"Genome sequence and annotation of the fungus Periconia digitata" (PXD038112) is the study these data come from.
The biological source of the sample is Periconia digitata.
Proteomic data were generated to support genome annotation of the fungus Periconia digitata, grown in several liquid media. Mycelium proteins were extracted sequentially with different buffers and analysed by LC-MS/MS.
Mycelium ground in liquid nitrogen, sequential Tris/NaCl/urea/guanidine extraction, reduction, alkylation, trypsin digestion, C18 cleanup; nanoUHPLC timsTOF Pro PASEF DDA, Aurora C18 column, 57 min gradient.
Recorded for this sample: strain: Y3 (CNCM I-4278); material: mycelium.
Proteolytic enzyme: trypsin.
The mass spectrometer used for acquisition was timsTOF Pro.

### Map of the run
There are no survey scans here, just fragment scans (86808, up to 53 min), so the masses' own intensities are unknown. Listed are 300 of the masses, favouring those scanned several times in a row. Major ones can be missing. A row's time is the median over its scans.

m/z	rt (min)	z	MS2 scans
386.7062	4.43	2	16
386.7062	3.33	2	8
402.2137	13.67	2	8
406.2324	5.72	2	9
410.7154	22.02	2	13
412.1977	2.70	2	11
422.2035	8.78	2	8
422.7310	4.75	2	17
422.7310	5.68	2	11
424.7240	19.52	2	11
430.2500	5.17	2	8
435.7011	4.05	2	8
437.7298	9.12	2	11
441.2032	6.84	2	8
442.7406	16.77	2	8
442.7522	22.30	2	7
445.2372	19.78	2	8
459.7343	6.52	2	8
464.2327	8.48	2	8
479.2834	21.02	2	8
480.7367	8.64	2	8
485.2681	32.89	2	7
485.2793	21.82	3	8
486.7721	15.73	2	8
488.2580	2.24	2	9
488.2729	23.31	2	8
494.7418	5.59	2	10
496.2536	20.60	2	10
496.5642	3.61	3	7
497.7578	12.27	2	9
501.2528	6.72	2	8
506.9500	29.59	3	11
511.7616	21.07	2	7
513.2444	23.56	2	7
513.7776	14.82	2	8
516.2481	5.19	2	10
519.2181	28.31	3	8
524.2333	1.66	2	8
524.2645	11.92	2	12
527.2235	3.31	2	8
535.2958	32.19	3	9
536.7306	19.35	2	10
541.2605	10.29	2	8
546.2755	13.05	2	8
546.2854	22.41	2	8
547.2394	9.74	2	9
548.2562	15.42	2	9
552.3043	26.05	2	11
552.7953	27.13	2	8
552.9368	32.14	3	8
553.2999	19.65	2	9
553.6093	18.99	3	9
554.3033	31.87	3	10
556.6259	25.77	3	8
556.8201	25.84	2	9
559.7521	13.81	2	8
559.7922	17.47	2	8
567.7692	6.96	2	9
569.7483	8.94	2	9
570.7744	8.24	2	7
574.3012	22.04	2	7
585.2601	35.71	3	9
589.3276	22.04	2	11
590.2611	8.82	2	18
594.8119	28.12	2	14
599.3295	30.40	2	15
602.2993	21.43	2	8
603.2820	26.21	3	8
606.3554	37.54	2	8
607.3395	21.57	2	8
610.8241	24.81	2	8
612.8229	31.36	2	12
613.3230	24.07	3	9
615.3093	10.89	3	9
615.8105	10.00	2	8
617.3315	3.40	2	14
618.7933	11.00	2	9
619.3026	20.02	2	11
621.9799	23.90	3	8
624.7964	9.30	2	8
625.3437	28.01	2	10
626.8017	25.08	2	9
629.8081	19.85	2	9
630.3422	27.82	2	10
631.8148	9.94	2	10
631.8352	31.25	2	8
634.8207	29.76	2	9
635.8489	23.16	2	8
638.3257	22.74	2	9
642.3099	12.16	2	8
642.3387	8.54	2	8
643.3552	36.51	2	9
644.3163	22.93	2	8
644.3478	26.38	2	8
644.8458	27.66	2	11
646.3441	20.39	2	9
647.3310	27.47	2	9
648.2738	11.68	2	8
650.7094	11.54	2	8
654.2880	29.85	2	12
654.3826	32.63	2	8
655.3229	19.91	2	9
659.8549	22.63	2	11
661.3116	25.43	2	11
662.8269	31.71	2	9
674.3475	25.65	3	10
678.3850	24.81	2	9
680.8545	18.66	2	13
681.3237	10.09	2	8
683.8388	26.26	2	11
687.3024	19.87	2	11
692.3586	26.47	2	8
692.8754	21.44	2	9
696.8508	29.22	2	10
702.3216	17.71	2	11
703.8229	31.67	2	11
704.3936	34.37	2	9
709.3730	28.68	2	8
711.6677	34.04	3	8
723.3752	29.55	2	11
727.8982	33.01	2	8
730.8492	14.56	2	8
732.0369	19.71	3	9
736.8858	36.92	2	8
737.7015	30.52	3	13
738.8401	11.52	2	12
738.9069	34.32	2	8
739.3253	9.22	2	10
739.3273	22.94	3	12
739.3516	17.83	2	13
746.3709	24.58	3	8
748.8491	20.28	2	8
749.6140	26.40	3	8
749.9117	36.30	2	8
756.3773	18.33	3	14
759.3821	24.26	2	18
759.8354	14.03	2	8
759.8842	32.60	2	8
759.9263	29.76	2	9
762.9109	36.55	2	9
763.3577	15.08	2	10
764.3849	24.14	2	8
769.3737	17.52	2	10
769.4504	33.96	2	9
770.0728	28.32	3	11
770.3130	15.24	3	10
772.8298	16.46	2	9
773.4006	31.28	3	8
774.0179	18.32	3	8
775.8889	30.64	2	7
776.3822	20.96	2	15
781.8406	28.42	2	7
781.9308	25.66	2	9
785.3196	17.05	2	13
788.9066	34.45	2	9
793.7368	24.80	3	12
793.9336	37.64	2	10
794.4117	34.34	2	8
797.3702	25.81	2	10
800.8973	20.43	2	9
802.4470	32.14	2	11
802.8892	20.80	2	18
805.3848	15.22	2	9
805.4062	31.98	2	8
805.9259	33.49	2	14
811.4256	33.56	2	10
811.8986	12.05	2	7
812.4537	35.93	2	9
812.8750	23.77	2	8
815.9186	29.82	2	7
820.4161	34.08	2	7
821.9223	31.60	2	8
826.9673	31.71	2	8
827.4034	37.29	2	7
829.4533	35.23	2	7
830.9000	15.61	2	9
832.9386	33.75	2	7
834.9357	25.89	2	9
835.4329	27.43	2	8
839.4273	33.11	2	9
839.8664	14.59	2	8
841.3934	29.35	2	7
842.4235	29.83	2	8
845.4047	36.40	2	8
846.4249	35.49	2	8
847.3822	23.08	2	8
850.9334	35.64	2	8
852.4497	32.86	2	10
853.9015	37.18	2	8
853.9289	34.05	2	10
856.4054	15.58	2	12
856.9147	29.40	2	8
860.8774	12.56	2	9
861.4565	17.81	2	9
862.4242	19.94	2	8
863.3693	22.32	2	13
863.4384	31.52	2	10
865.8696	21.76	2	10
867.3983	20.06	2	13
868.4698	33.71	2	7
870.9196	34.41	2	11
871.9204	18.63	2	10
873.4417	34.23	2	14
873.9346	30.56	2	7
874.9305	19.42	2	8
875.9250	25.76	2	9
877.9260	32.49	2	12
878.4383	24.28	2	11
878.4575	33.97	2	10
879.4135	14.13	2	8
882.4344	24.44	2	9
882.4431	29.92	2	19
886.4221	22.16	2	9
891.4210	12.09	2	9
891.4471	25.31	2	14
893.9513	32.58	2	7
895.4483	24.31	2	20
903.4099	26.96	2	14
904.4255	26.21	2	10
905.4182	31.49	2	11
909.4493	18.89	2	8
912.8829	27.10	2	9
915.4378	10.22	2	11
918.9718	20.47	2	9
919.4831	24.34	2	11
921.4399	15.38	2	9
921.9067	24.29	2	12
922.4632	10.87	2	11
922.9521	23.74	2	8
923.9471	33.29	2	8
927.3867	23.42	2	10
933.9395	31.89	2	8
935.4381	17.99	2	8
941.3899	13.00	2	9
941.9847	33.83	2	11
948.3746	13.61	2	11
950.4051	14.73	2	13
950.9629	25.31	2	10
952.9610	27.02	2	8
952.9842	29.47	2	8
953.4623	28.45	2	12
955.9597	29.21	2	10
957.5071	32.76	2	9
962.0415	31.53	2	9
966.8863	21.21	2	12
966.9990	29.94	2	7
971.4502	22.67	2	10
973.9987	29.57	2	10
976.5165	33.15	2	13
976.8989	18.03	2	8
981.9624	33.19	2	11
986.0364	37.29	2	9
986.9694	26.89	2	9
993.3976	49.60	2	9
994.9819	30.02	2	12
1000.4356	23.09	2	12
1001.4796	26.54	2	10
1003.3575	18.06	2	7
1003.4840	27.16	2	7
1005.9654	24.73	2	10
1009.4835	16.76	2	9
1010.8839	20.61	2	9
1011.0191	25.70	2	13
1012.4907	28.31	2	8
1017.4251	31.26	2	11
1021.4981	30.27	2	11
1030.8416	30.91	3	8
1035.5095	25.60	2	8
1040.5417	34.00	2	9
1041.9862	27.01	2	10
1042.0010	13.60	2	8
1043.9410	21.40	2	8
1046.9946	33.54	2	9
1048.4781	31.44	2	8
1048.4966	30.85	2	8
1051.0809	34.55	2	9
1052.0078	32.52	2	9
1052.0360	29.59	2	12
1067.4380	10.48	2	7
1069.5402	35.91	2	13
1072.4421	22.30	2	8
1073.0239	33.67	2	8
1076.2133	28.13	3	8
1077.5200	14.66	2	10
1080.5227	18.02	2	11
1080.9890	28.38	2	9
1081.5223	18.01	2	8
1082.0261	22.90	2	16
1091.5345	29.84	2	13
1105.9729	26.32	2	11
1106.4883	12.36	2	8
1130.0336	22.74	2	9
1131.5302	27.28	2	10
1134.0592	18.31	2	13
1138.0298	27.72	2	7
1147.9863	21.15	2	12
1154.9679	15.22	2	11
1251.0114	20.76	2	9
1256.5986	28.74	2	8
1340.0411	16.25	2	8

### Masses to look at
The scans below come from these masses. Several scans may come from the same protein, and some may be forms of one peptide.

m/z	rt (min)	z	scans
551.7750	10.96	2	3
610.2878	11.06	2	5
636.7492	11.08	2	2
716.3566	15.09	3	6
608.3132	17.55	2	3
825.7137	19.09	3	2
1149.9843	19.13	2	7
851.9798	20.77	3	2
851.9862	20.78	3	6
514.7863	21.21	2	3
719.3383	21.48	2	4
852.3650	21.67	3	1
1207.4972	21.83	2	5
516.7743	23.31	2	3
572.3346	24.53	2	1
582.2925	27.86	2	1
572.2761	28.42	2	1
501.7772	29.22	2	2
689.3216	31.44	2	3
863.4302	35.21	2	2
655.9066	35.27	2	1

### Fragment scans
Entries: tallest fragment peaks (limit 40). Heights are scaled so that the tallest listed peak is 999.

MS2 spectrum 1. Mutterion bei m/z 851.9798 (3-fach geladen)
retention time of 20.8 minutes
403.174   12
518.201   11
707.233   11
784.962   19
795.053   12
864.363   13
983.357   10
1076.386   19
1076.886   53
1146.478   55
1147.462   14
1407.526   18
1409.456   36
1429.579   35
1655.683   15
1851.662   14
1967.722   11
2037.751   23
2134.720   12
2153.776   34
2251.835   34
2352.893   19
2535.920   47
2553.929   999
Match: SDTVDADAAPEPADPTDDDTPEEK with an iron(III) ion in place of three protons (+52.911 Da); the site is not settled
Probability correct: 40%
Identified fragments: 2553.929 prec, 1146.478 y10, 1429.579 y13, 1076.386 y20^2+, 2134.720 y20-NH3, 518.201 b5, 983.357 y18^2+

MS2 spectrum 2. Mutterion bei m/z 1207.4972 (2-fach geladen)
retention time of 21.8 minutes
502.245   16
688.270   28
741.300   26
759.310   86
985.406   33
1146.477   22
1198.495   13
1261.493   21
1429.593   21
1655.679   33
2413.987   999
Match: DTVDADAAPEPADPTDDDTPEEK
Probability correct: 90%
Identified fragments: 2413.987 prec, 759.310 b8, 985.406 b10, 1655.679 y15, 688.270 b7, 741.300 b8-H2O, 1146.477 y10, 1261.493 y11, 1429.593 y13, 502.245 y4, 1198.495 prec-H2O^2+

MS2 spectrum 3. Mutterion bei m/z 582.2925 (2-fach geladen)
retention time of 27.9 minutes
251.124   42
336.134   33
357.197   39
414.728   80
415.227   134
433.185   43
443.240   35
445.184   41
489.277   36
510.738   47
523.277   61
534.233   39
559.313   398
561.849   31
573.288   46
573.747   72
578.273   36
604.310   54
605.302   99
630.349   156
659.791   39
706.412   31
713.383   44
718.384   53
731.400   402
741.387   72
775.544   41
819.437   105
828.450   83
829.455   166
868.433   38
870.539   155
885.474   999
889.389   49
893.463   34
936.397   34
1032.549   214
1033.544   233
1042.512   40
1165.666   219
Match: MFGPTAGDLVR
Probability correct: 99%
Identified fragments: 885.474 y9, 731.400 y7, 559.313 y5, 1033.544 y10 iso1, 1032.549 y10, 630.349 y6, 828.450 y8, 414.728 y8^2+, 573.288 prec-H2O^2+, 713.383 y7-H2O, 433.185 b4, 251.124 a2, 534.233 b5, 357.197 y7-H2O^2+, 868.433 y9-NH3, 443.240 y9^2+, 336.134 b3

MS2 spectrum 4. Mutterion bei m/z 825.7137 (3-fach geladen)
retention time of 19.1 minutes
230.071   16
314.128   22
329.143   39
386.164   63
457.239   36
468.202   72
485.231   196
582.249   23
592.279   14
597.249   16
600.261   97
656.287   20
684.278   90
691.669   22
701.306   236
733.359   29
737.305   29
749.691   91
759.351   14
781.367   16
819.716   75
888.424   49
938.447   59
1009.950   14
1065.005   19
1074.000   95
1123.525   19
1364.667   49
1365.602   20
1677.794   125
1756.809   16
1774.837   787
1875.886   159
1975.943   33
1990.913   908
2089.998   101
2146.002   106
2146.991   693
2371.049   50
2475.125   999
Match: DNVGVDTPPDTPAQATHNGENGIR
Probability correct: 90%
Identified fragments: 2475.125 prec, 1990.913 y19, 1774.837 y17, 2146.991 y21, 701.306 b7, 485.231 b5, 1875.886 y18, 1677.794 y16, 2089.998 y20, 600.261 b6, 1074.000 y21^2+, 684.278 b7-NH3, 819.716 prec-H2O^3+, 468.202 b5-NH3, 386.164 b4, 938.447 y18^2+, 1364.667 y13, 329.143 b3, 457.239 a5, 733.359 y14^2+, 582.249 b6-H2O, 1123.525 y22^2+, 1065.005 y21-H2O^2+, 1756.809 y17-H2O

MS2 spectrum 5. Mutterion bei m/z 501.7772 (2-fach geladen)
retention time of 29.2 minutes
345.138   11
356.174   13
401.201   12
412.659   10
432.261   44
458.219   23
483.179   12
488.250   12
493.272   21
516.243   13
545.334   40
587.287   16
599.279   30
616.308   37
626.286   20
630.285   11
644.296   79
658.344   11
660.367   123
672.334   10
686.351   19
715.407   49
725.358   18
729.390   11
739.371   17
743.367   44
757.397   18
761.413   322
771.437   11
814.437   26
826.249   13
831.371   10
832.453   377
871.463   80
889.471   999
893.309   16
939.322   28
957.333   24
Match: LGATDLWVK
Probability correct: 99%
Identified fragments: 889.471 y8, 832.453 y7, 761.413 y6, 660.367 y5, 871.463 y8-H2O, 432.261 y3, 545.334 y4, 814.437 y7-H2O, 458.219 b5, 493.272 prec-NH3^2+, 757.397 b7, 739.371 b7-H2O, 516.243 internal-TDLW, 401.201 internal-ATDL, 345.138 internal-GATD, 729.390 a7

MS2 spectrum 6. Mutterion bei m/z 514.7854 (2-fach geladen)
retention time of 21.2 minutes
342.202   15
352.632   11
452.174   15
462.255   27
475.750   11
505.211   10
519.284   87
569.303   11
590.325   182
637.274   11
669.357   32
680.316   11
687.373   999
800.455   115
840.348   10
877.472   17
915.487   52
Match: LDIPAGTSVR
Probability correct: 99%
Identified fragments: 687.373 y7, 590.325 y6, 800.455 y8, 519.284 y5, 915.487 y9, 669.357 y7-H2O, 342.202 b3

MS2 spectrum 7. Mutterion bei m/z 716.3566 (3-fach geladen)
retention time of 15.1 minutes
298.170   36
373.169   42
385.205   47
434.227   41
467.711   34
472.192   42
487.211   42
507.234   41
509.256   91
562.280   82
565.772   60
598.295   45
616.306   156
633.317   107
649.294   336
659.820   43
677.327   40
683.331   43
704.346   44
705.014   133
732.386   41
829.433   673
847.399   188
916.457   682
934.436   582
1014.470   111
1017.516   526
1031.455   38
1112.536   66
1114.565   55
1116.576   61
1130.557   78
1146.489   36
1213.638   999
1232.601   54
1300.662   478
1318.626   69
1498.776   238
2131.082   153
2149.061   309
Match: HQQPASPTSPVTSPVNAEATK
Probability correct: 99%
Identified fragments: 1213.638 y12, 916.457 y9, 829.433 y8, 934.436 b9, 1017.516 y10, 1300.662 y13, 649.294 b6, 1498.776 y15, 847.399 b8, 616.306 b12^2+, 1014.470 b10-NH3, 633.317 y6, 509.256 y10^2+, 562.280 b5, 1130.557 b11, 1318.626 b13, 1112.536 b11-H2O, 1116.576 y11, 565.772 b11^2+, 385.205 internal-TSPV, 659.820 b13^2+, 373.169 internal-SPTS, 507.234 b10-H2O^2+, 732.386 y7, 467.711 b9^2+

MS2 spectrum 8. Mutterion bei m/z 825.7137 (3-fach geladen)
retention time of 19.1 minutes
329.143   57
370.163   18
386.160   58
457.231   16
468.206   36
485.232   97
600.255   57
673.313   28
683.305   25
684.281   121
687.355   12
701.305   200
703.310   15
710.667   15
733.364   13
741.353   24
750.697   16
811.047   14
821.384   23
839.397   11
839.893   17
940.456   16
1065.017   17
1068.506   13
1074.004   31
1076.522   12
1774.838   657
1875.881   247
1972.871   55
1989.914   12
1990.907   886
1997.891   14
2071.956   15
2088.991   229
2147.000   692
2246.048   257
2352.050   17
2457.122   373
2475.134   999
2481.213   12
The same precursor as scan 4 and at about the same time. Recurring here: that scan's b6, b7, y14^2+, y17, y18, y19, y21 and y21^2+.
Match: DNVGVDTPPDTPAQATHNGENGIR
Probability correct: 90%
Identified fragments: 2475.134 prec, 1990.907 y19, 2147.000 y21, 1774.838 y17, 2246.048 y22, 1875.881 y18, 701.305 b7, 684.281 b7-NH3, 485.232 b5, 386.160 b4, 329.143 b3, 600.255 b6, 1972.871 y19-H2O, 468.206 b5-NH3, 1074.004 y21^2+, 673.313 a7, 683.305 b7-H2O, 741.353 y7-H2O, 839.893 y16^2+ iso1, 2071.956 y20-H2O, 1068.506 y10, 733.364 y14^2+, 839.397 y16^2+

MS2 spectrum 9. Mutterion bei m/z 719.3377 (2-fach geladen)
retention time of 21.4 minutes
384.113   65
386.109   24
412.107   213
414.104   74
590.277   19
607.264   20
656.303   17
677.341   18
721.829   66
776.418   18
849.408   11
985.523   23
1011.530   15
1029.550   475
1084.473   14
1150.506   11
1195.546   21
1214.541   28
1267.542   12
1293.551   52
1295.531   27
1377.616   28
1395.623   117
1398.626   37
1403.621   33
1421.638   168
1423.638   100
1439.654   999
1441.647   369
Match: unknown

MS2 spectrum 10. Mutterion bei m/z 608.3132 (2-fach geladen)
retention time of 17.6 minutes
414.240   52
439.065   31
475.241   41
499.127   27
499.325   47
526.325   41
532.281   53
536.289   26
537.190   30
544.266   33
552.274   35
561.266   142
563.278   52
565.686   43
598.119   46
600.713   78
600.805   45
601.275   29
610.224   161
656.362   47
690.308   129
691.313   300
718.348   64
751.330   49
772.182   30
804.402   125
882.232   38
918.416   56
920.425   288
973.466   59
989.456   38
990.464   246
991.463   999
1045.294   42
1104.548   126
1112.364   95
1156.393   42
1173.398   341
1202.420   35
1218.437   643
Match: ILADIESGNQR
Probability correct: 90%
Identified fragments: 561.266 y5, 690.308 y6, 918.416 y8, 989.456 y9

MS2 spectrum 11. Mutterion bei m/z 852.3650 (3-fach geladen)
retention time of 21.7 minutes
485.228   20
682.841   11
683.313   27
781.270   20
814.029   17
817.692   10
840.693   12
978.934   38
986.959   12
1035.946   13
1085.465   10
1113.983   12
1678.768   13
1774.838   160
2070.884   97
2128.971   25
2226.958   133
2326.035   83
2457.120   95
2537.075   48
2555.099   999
Against scan 4, the neutral mass is about 79.95 Da heavier. The peaks in common include that scan's b5 and y17. Shifted by that mass, divided by the ion's charge: that scan's b7 to 781.270, y19 to 2070.884, y21 to 2226.958, y21^2+ to 1113.983.
Match: DNVGVDT(+79.97)PPDTPAQATHNGENGIR
Probability correct: 85%
Identified fragments: 2555.099 prec, 1774.838 y17, 2226.958 y21, 2070.884 y19, 2326.035 y22, 2128.971 y21-H3PO4, 485.228 b5, 781.270 b7, 814.029 y23^3+, 1035.946 y19^2+, 1113.983 y21^2+, 986.959 y19-H3PO4^2+, 682.841 y13^2+, 1085.465 y20^2+

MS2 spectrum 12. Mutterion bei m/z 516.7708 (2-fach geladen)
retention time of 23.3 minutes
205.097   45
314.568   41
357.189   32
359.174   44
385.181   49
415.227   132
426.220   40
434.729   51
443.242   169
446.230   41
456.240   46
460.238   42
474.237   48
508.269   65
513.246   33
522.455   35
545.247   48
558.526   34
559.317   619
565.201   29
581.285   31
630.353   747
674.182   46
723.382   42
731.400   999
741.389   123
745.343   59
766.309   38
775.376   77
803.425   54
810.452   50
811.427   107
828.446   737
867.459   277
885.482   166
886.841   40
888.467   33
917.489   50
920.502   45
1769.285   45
Against scan 3, the neutral mass is about 131.04 Da lighter. The peaks in common include scan 3's y5, y6, y7, y8, y9 and y9^2+. Shifted by that mass: that scan's b3 to 205.097 (b2 here).
Match: FGPTAGDLVR
Probability correct: 99%
Identified fragments: 731.400 y7, 630.353 y6, 828.446 y8, 559.317 y5, 867.459 y9-H2O, 443.242 y9^2+, 885.482 y9, 811.427 y8-NH3, 508.269 prec-NH3^2+, 434.729 y9-NH3^2+, 810.452 y8-H2O, 385.181 b4-H2O, 474.237 b5, 205.097 b2, 513.246 b6-H2O

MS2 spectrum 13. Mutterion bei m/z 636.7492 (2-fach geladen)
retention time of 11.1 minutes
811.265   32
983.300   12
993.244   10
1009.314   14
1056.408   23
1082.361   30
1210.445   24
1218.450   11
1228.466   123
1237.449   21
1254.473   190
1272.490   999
Match: SELNEANDTVK and an iron(III) ion in place of three protons (+52.911 Da), position not fixed by the fragments
Probability correct: 40%
Identified fragments: 1272.490 prec, 811.265 y7-H2O, 1056.408 y9, 1009.314 b9-H2O

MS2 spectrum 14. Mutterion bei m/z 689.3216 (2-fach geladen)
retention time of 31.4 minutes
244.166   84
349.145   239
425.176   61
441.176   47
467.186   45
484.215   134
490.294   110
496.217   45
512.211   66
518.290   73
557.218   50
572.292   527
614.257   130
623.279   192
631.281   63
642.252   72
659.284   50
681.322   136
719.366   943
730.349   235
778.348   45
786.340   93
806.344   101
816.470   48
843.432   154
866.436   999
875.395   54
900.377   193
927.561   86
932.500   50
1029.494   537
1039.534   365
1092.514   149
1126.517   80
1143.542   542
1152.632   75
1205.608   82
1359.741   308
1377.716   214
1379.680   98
Match: AYNYFFGGVDPK
Probability correct: 99%
Identified fragments: 866.436 y8, 719.366 y7, 1143.542 y10, 1029.494 y9, 572.292 y6, 349.145 b3, 484.215 a4, 806.344 b6, 244.166 y2, 1126.517 y10-NH3, 642.252 b5-NH3, 512.211 b4, 631.281 a5, 425.176 internal-NYF, 659.284 b5, 441.176 internal-YNY, 778.348 a6

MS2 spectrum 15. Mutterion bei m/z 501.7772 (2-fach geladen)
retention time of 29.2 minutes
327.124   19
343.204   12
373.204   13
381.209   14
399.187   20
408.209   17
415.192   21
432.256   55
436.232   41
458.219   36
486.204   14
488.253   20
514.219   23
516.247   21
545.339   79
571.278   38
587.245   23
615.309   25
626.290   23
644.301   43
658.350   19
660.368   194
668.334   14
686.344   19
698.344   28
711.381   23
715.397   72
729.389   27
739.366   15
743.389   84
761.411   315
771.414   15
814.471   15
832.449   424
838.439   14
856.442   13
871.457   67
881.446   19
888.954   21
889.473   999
Same precursor as scan 5 and at about the same time. The peaks in common include scan 5's b5, y3, y4, y5, y6, y7 and y8.
Match: LGATDLWVK
Probability correct: 99%
Identified fragments: 889.473 y8, 832.449 y7, 761.411 y6, 660.368 y5, 545.339 y4, 871.457 y8-H2O, 432.256 y3, 436.232 y8-H2O^2+, 458.219 b5, 415.192 internal-DLW, 408.209 y7-NH3^2+, 739.366 b7-H2O, 381.209 y6^2+, 838.439 b8-H2O, 856.442 b8

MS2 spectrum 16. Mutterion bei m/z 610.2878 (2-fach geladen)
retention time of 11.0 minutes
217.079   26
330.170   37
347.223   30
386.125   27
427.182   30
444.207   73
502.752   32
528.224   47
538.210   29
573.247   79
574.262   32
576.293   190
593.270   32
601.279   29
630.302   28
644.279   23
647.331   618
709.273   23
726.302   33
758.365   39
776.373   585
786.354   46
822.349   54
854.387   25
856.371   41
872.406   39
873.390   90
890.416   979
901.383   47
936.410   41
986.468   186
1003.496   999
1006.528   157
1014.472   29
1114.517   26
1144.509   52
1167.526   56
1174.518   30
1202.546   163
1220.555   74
Match: SELNEANDTVK
Probability correct: 99%
Identified fragments: 1003.496 y9, 890.416 y8, 647.331 y6, 776.373 y7, 576.293 y5, 986.468 y9-NH3, 873.390 y8-NH3, 573.247 b5, 444.207 b4, 872.406 y8-H2O, 758.365 y7-H2O, 427.182 b4-NH3, 347.223 y3, 601.279 prec-H2O^2+, 630.302 y6-NH3, 217.079 b2, 1114.517 y10-H2O, 644.279 b6

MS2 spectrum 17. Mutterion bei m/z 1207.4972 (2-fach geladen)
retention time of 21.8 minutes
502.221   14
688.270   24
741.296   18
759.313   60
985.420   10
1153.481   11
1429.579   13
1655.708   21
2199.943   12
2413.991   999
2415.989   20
Same precursor as scan 2 and at about the same time. Shared peaks include that scan's b7, b8, b10, y13 and y15.
Match: DTVDADAAPEPADPTDDDTPEEK
Probability correct: 60%
Identified fragments: 2413.991 prec, 759.313 b8, 688.270 b7, 1655.708 y15, 741.296 b8-H2O, 502.221 b5, 1429.579 y13, 1153.481 b12, 985.420 b10

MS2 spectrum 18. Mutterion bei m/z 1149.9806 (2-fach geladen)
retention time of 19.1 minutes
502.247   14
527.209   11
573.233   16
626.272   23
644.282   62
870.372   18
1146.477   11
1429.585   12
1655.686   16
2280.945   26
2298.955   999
Relative to scan 2, the neutral mass is about 115.03 Da lighter. The peaks in common include scan 2's y4, y10, y13 and y15. Shifted by that mass: that scan's b8 to 644.282 (b7 here), b10 to 870.372 (b9 here).
Match: TVDADAAPEPADPTDDDTPEEK
Probability correct: 60%
Identified fragments: 2298.955 prec, 644.282 b7, 626.272 b7-H2O, 870.372 b9, 1655.686 y15, 502.247 y4, 1429.585 y13, 1146.477 y10

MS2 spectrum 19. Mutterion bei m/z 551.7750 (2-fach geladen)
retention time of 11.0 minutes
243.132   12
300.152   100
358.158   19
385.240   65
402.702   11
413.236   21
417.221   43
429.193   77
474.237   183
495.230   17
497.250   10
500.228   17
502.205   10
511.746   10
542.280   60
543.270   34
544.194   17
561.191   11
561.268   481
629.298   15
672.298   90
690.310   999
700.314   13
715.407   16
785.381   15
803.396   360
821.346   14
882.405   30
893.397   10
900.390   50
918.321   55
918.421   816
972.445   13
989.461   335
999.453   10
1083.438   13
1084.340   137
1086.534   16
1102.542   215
Compared with scan 10, the neutral mass is about 113.08 Da lighter. The peaks in common include that scan's y5, y6, y8 and y9.
Match: LADIESGNQR
Probability correct: 99%
Identified fragments: 690.310 y6, 918.421 y8, 561.268 y5, 803.396 y7, 989.461 y9, 1102.542 prec, 474.237 y4, 300.152 b3, 672.298 y6-H2O, 429.193 internal-ADIE, 385.240 a4, 542.280 b5, 417.221 y3, 543.270 prec-NH3^2+, 413.236 b4, 358.158 internal-DIE, 495.230 y9^2+, 785.381 y7-H2O, 629.298 b6, 972.445 y9-NH3, 243.132 internal-IE

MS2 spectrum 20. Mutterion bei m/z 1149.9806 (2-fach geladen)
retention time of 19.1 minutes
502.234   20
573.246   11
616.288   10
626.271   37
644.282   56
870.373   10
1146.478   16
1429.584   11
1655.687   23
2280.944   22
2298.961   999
Against scan 2, this peptide measures about 115.03 Da lighter. Recurring here: that scan's y10, y13 and y15. Moved by the same mass: that scan's b7 to 573.246 (b6 here), b8 to 644.282 (b7 here), b10 to 870.373 (b9 here).
Match: TVDADAAPEPADPTDDDTPEEK
Probability correct: 60%
Identified fragments: 2298.961 prec, 644.282 b7, 626.271 b7-H2O, 1655.687 y15, 1146.478 y10, 573.246 b6, 1429.584 y13, 616.288 a7, 870.373 b9

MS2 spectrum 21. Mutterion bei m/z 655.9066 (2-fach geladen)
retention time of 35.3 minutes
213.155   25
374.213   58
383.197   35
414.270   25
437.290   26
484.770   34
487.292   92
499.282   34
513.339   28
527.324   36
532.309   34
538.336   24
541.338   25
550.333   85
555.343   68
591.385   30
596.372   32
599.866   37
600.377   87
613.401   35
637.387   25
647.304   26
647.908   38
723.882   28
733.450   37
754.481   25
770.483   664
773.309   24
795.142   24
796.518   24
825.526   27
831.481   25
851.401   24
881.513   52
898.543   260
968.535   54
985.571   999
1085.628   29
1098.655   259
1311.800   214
Match: LVISQLGLLAQR
Probability correct: 99%
Identified fragments: 985.571 y9, 770.483 y7, 898.543 y8, 1098.655 y10, 487.292 y4, 600.377 y5, 374.213 y3, 968.535 y9-NH3, 881.513 y8-NH3, 484.770 y9-NH3^2+, 513.339 a5, 541.338 b5, 213.155 b2, 637.387 b6-NH3

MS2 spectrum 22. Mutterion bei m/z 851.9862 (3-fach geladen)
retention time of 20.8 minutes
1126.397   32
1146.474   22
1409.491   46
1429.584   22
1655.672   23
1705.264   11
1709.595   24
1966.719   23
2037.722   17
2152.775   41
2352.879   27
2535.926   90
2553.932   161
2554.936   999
Match: SDTVDADAAPEPADPTDDDTPEEK with an iron(III) ion in place of three protons (+52.911 Da) (unlocalised)
Probability correct: 40%
Identified fragments: 2553.932 prec, 1655.672 y15, 1429.584 y13, 1146.474 y10

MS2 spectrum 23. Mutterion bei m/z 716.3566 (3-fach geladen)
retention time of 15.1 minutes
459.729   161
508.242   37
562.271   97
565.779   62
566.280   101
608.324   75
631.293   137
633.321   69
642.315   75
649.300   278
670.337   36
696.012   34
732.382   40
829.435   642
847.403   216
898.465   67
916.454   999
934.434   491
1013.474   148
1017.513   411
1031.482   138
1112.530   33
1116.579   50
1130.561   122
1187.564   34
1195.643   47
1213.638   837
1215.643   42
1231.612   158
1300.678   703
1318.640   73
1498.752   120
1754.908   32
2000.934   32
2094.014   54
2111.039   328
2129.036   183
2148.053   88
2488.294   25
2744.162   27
Same precursor as scan 7 and at about the same time. Shared peaks include scan 7's y7, y8, y9, y10, y11, y12, y13 and y15.
Match: HQQPASPTSPVTSPVNAEATK
Probability correct: 99%
Identified fragments: 916.454 y9, 1213.638 y12, 1300.678 y13, 829.435 y8, 934.434 b9, 1017.513 y10, 649.300 b6, 847.403 b8, 1231.612 b12, 1013.474 b10-H2O, 1031.482 b10, 631.293 b6-H2O, 1130.561 b11, 1498.752 y15, 562.271 b5, 642.315 y13-NH3^2+, 1318.640 b13, 633.321 y6, 898.465 y9-H2O, 565.779 b11^2+, 1116.579 y11, 1195.643 y12-H2O, 732.382 y7, 1112.530 b11-H2O, 2000.934 b20

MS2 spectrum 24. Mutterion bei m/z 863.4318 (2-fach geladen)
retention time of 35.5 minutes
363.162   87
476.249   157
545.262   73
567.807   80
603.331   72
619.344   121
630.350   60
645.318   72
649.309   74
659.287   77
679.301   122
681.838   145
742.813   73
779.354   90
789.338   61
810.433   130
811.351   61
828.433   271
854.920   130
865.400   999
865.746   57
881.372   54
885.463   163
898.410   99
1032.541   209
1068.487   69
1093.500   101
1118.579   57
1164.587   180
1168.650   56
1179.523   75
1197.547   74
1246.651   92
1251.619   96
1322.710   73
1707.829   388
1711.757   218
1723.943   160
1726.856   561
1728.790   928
Compared with scan 3, the neutral mass is about 562.28 Da heavier. Recurring here: scan 3's y6, y9 and y10. Moved by the same mass: scan 3's b3 to 898.410 (b8 here).
Match: QAYISMFGPTAGDLVR
Probability correct: 90%
Identified fragments: 1032.541 y10, 885.463 y9, 476.249 b4, 854.920 prec-NH3^2+, 810.433 y8-H2O, 898.410 b8, 363.162 b3, 545.262 b5-H2O, 630.350 y6, 881.372 b8-NH3

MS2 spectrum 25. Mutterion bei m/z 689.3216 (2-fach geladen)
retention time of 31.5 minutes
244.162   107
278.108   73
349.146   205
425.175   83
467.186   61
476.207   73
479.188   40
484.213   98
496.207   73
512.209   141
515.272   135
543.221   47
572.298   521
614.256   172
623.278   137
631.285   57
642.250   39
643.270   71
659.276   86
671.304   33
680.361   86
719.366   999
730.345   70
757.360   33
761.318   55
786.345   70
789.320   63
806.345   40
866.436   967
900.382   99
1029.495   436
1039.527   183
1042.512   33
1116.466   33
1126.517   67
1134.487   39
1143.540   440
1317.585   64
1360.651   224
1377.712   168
Same precursor as scan 14 and at about the same time. The peaks in common include that scan's b5, b6, y2, y6, y7, y8, y9 and y10.
Match: AYNYFFGGVDPK
Probability correct: 99%
Identified fragments: 719.366 y7, 866.436 y8, 572.298 y6, 1143.540 y10, 1029.495 y9, 349.146 b3, 512.209 b4, 515.272 y5, 244.162 y2, 484.213 a4, 659.276 b5, 425.175 internal-NYF, 1126.517 y10-NH3, 789.320 b6-NH3, 631.285 a5, 806.345 b6, 642.250 b5-NH3, 1134.487 b10, 1116.466 b10-H2O

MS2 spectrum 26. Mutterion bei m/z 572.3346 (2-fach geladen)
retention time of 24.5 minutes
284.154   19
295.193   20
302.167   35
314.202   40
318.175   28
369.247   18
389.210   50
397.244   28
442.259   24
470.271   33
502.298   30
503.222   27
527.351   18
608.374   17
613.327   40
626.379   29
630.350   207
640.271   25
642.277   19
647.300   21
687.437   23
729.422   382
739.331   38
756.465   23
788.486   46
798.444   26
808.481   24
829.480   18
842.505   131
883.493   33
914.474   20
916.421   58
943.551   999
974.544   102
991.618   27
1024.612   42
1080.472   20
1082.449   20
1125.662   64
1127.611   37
Match: TVTLVQIAGNK
Probability correct: 99%
Identified fragments: 943.551 y9, 729.422 y7, 630.350 y6, 842.505 y8, 389.210 y4, 1024.612 y10-H2O, 613.327 y6-NH3, 302.167 b3, 502.298 y5, 397.244 b4-H2O, 318.175 y3, 808.481 b8-H2O, 284.154 b3-H2O

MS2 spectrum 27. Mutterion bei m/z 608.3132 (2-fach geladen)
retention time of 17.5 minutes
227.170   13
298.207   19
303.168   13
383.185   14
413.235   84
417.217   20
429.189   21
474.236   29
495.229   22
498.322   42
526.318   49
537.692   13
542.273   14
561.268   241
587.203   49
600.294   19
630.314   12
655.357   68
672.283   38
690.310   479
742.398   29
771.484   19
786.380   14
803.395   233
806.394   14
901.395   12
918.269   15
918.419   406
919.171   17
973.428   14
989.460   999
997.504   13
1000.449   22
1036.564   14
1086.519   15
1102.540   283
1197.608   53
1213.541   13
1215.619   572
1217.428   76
Same precursor as scan 10 and at about the same time. Recurring here: scan 10's y5, y6, y8 and y9.
Match: ILADIESGNQR
Probability correct: 99%
Identified fragments: 989.460 y9, 1215.619 prec, 690.310 y6, 918.419 y8, 1102.540 y10, 561.268 y5, 803.395 y7, 413.235 b4, 655.357 b6, 526.318 b5, 498.322 a5, 742.398 b7, 474.236 y4, 495.229 y9^2+, 417.217 y3, 298.207 b3, 227.170 b2, 901.395 y8-NH3

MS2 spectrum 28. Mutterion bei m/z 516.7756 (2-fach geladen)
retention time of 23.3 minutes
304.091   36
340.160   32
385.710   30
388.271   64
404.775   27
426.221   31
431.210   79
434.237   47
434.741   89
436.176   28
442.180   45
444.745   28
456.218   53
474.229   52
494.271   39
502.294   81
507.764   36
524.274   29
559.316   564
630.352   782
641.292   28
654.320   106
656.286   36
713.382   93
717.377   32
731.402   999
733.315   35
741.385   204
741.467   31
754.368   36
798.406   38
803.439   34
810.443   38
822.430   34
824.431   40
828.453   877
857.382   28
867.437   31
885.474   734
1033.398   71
The same precursor as scan 12 and at about the same time. Shared peaks include that scan's b5, y5, y6, y7, y8 and y9.
Match: FGPTAGDLVR
Probability correct: 99%
Identified fragments: 731.402 y7, 828.453 y8, 630.352 y6, 885.474 y9, 559.316 y5, 713.382 y7-H2O, 502.294 y4, 456.218 b5-H2O, 474.229 b5, 434.237 y9-H2O^2+, 810.443 y8-H2O, 507.764 prec-H2O^2+

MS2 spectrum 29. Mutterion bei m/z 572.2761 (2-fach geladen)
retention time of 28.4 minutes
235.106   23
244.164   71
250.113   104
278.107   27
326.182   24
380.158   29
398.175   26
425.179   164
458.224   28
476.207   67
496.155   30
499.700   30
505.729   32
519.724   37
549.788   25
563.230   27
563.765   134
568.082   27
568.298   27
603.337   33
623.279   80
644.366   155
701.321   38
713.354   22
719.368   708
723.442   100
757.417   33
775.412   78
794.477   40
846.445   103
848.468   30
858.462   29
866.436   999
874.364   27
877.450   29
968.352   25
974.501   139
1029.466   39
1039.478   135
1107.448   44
Match: unassigned

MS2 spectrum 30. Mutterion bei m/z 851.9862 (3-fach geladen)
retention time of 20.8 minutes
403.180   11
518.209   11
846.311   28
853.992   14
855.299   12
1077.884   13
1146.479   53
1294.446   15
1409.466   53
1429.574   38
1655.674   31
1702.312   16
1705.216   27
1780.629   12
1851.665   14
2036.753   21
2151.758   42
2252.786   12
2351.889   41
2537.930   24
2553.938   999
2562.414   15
Match: SDTVDADAAPEPADPTDDDTPEEK + an iron(III) ion in place of three protons (+52.911 Da) (site open)
Probability correct: 40%
Identified fragments: 2553.938 prec, 1146.479 y10, 2151.758 y20, 2351.889 y22, 1429.574 y13, 1655.674 y15, 846.311 prec-NH3^3+, 2036.753 y19, 403.180 b4, 518.209 b5

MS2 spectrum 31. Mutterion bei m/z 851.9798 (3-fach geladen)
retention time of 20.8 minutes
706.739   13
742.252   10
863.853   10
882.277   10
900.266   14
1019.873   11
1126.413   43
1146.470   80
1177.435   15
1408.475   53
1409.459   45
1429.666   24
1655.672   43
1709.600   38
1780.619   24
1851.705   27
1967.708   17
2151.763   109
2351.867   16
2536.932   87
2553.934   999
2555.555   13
Match: not identified

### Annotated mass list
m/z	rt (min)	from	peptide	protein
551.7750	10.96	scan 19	LADIESGNQR	Uncharacterized protein (A0A9W4UFV2)
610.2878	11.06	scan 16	SELNEANDTVK	Uncharacterized protein (A0A9W4UFV2)
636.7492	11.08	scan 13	SELNEANDTVK with an iron(III) ion in place of three protons (+52.911 Da) (unlocalised) (only a guess)	Uncharacterized protein (A0A9W4UFV2), if the peptide is right
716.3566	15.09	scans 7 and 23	HQQPASPTSPVTSPVNAEATK	Uncharacterized protein (A0A9W4UFV2)
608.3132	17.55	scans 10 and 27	ILADIESGNQR	Uncharacterized protein (A0A9W4UFV2)
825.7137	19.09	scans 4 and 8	DNVGVDTPPDTPAQATHNGENGIR	Uncharacterized protein (A0A9W4UFV2)
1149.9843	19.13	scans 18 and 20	TVDADAAPEPADPTDDDTPEEK (uncertain)	Uncharacterized protein (A0A9W4UFV2), if the peptide is right
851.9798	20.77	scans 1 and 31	SDTVDADAAPEPADPTDDDTPEEK with an iron(III) ion in place of three protons (+52.911 Da) (unlocalised) (only a guess)	Uncharacterized protein (A0A9W4UFV2), if the peptide is right
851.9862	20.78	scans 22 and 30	SDTVDADAAPEPADPTDDDTPEEK and an iron(III) ion in place of three protons (+52.911 Da), position not fixed by the fragments (only a guess)	Uncharacterized protein (A0A9W4UFV2), if the peptide is right
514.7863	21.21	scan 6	LDIPAGTSVR	Urease (A0A9W4XPV4)
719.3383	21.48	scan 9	unknown	-
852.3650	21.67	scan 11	DNVGVDT(+79.97)PPDTPAQATHNGENGIR	Uncharacterized protein (A0A9W4UFV2)
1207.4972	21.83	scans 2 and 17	DTVDADAAPEPADPTDDDTPEEK	Uncharacterized protein (A0A9W4UFV2)
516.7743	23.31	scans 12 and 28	FGPTAGDLVR	Urease (A0A9W4XPV4)
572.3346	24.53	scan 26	TVTLVQIAGNK	Urease (A0A9W4XPV4)
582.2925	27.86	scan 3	MFGPTAGDLVR	Urease (A0A9W4XPV4)
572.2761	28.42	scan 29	unknown	-
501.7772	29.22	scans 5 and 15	LGATDLWVK	Urease (A0A9W4XPV4)
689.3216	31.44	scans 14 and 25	AYNYFFGGVDPK	Uncharacterized protein (A0A9W4UFV2)
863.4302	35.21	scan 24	QAYISMFGPTAGDLVR	Urease (A0A9W4XPV4)
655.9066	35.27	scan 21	LVISQLGLLAQR	Urease (A0A9W4XPV4)

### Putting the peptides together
- Scans 2, 4, 7, 8, 10, 11, 14, 16, 19, 23, 25 and 27: 7 peptides of Uncharacterized protein (PDIGIT_LOCUS7175, A0A9W4UFV2). These scans cover residues 19-29, 106-138, 143-166, 171-193 and 206-216 of its 1320 residues. Scans 1, 13, 17, 18, 20, 22 and 30 may belong here too.
- Scans 3, 5, 6, 12, 15, 21, 24, 26 and 28: 7 peptides of Urease (PDIGIT_LOCUS12426, A0A9W4XPV4). These scans cover residues 11-22, 199-208, 216-226 and 278-302 of its 306 residues.